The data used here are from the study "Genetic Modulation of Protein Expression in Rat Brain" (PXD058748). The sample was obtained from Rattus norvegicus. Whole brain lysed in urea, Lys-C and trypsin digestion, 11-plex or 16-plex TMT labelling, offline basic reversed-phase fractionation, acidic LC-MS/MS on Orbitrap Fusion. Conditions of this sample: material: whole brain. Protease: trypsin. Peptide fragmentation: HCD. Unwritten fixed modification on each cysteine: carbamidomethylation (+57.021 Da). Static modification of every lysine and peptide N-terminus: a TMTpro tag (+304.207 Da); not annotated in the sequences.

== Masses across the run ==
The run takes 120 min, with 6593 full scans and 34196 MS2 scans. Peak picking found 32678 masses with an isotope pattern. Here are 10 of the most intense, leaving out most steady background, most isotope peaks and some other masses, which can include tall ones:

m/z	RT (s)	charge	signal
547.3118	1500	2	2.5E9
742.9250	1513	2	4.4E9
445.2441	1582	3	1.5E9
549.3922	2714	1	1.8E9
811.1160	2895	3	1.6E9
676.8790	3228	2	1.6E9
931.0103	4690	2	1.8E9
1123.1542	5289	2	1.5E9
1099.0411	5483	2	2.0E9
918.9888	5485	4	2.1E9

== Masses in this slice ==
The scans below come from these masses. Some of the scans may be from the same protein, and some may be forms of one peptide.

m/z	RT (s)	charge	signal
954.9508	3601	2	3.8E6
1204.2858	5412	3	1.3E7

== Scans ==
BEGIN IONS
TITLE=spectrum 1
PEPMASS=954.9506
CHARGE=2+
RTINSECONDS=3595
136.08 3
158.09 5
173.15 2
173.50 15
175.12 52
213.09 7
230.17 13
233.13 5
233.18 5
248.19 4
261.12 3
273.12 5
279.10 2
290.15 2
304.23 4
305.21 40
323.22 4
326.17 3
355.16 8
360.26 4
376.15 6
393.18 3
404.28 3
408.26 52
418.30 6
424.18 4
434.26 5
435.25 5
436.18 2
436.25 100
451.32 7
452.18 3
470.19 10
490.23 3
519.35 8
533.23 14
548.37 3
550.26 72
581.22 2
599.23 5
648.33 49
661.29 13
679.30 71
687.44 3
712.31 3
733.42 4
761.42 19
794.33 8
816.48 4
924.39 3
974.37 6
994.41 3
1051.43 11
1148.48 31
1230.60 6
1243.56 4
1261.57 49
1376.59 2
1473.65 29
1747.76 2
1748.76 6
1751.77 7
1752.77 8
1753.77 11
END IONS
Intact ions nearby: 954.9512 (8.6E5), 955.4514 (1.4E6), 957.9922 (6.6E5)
Annotation:
- b1, 436.25
- y4, 550.26
- y5, 679.30
- y1, 175.12
- a1, 408.26
- y11, 1261.57
- b3, 648.33
- whole tag, 305.21
- y10, 1148.48
- y13, 1473.65
- b4, 761.42
- y4-NH3, 533.23
- y5-H2O, 661.29
- y9, 1051.43
- int(PGAED), 470.19
- y6, 794.33
- int(PGAE), 355.16
- int(PD), 213.09
- b9, 1230.60
- int(PYD), 376.15
- int(PGAEDE), 599.23
- int(PY-CO), 233.13
- y2-NH3, 273.12
- y1-NH3, 158.09
- a4, 733.42
- y11-H2O, 1243.56
- Y immonium, 136.08
- int(PY), 261.12
- int(PDL), 326.17
- y8, 994.41
- y3-NH3, 436.18
- y2, 290.15
- int(YD), 279.10
- y12, 1376.59
Proposed sequence: MPDLPGAEDEPYDR
Assignment confidence: confident

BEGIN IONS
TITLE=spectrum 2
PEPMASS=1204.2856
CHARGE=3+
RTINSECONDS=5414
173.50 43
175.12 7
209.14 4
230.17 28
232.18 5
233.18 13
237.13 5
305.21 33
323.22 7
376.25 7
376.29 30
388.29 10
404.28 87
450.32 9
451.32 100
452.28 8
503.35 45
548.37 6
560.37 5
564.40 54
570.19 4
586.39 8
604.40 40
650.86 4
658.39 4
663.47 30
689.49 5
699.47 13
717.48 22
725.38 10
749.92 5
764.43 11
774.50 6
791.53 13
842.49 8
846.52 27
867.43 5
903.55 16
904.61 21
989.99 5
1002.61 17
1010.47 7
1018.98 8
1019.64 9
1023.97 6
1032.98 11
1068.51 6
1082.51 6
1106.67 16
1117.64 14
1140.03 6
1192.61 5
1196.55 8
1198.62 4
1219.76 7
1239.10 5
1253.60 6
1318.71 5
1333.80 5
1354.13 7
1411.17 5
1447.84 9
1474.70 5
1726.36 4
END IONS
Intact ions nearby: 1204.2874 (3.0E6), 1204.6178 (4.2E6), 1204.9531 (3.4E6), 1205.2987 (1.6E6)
Annotation:
- y1, 451.32
- b1, 404.28
- y2, 564.40
- b2, 503.35
- b3, 604.40
- whole tag, 305.21
- y3, 663.47
- a1, 376.29
- b5, 846.52
- b4, 717.48
- y5, 904.61
- b7, 1002.61
- y7, 1106.67
- b6, 903.55
- b8, 1117.64
- y4, 791.53
- b4-H2O, 699.47
- b16++, 1032.98
- y10, 1447.84
- y6, 1019.64
- b3-H2O, 586.39
- b19++, 1196.55
- y12++, 842.49
- y8, 1219.76
- b22++, 1354.13
- b16-H2O++, 1023.97
- b17++, 1082.51
- y4-NH3, 774.50
- y19-NH3++, 1239.10
- a4, 689.49
- b10, 1318.71
- y9, 1333.80
- int(HV), 237.13
- b24++, 1474.70
- prec-NH3+++, 1198.62
- int(HV-CO), 209.14
Proposed sequence: VVTIEGVDSNMCCGTHVNNLSDLQVIK
Assignment confidence: confident

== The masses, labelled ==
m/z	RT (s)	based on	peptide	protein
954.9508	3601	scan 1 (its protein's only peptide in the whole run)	MPDLPGAEDEPYDR	Kyat1 (rests on one peptide)
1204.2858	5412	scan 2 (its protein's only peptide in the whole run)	VVTIEGVDSNMCCGTHVNNLSDLQVIK	Aarsd1 (rests on one peptide)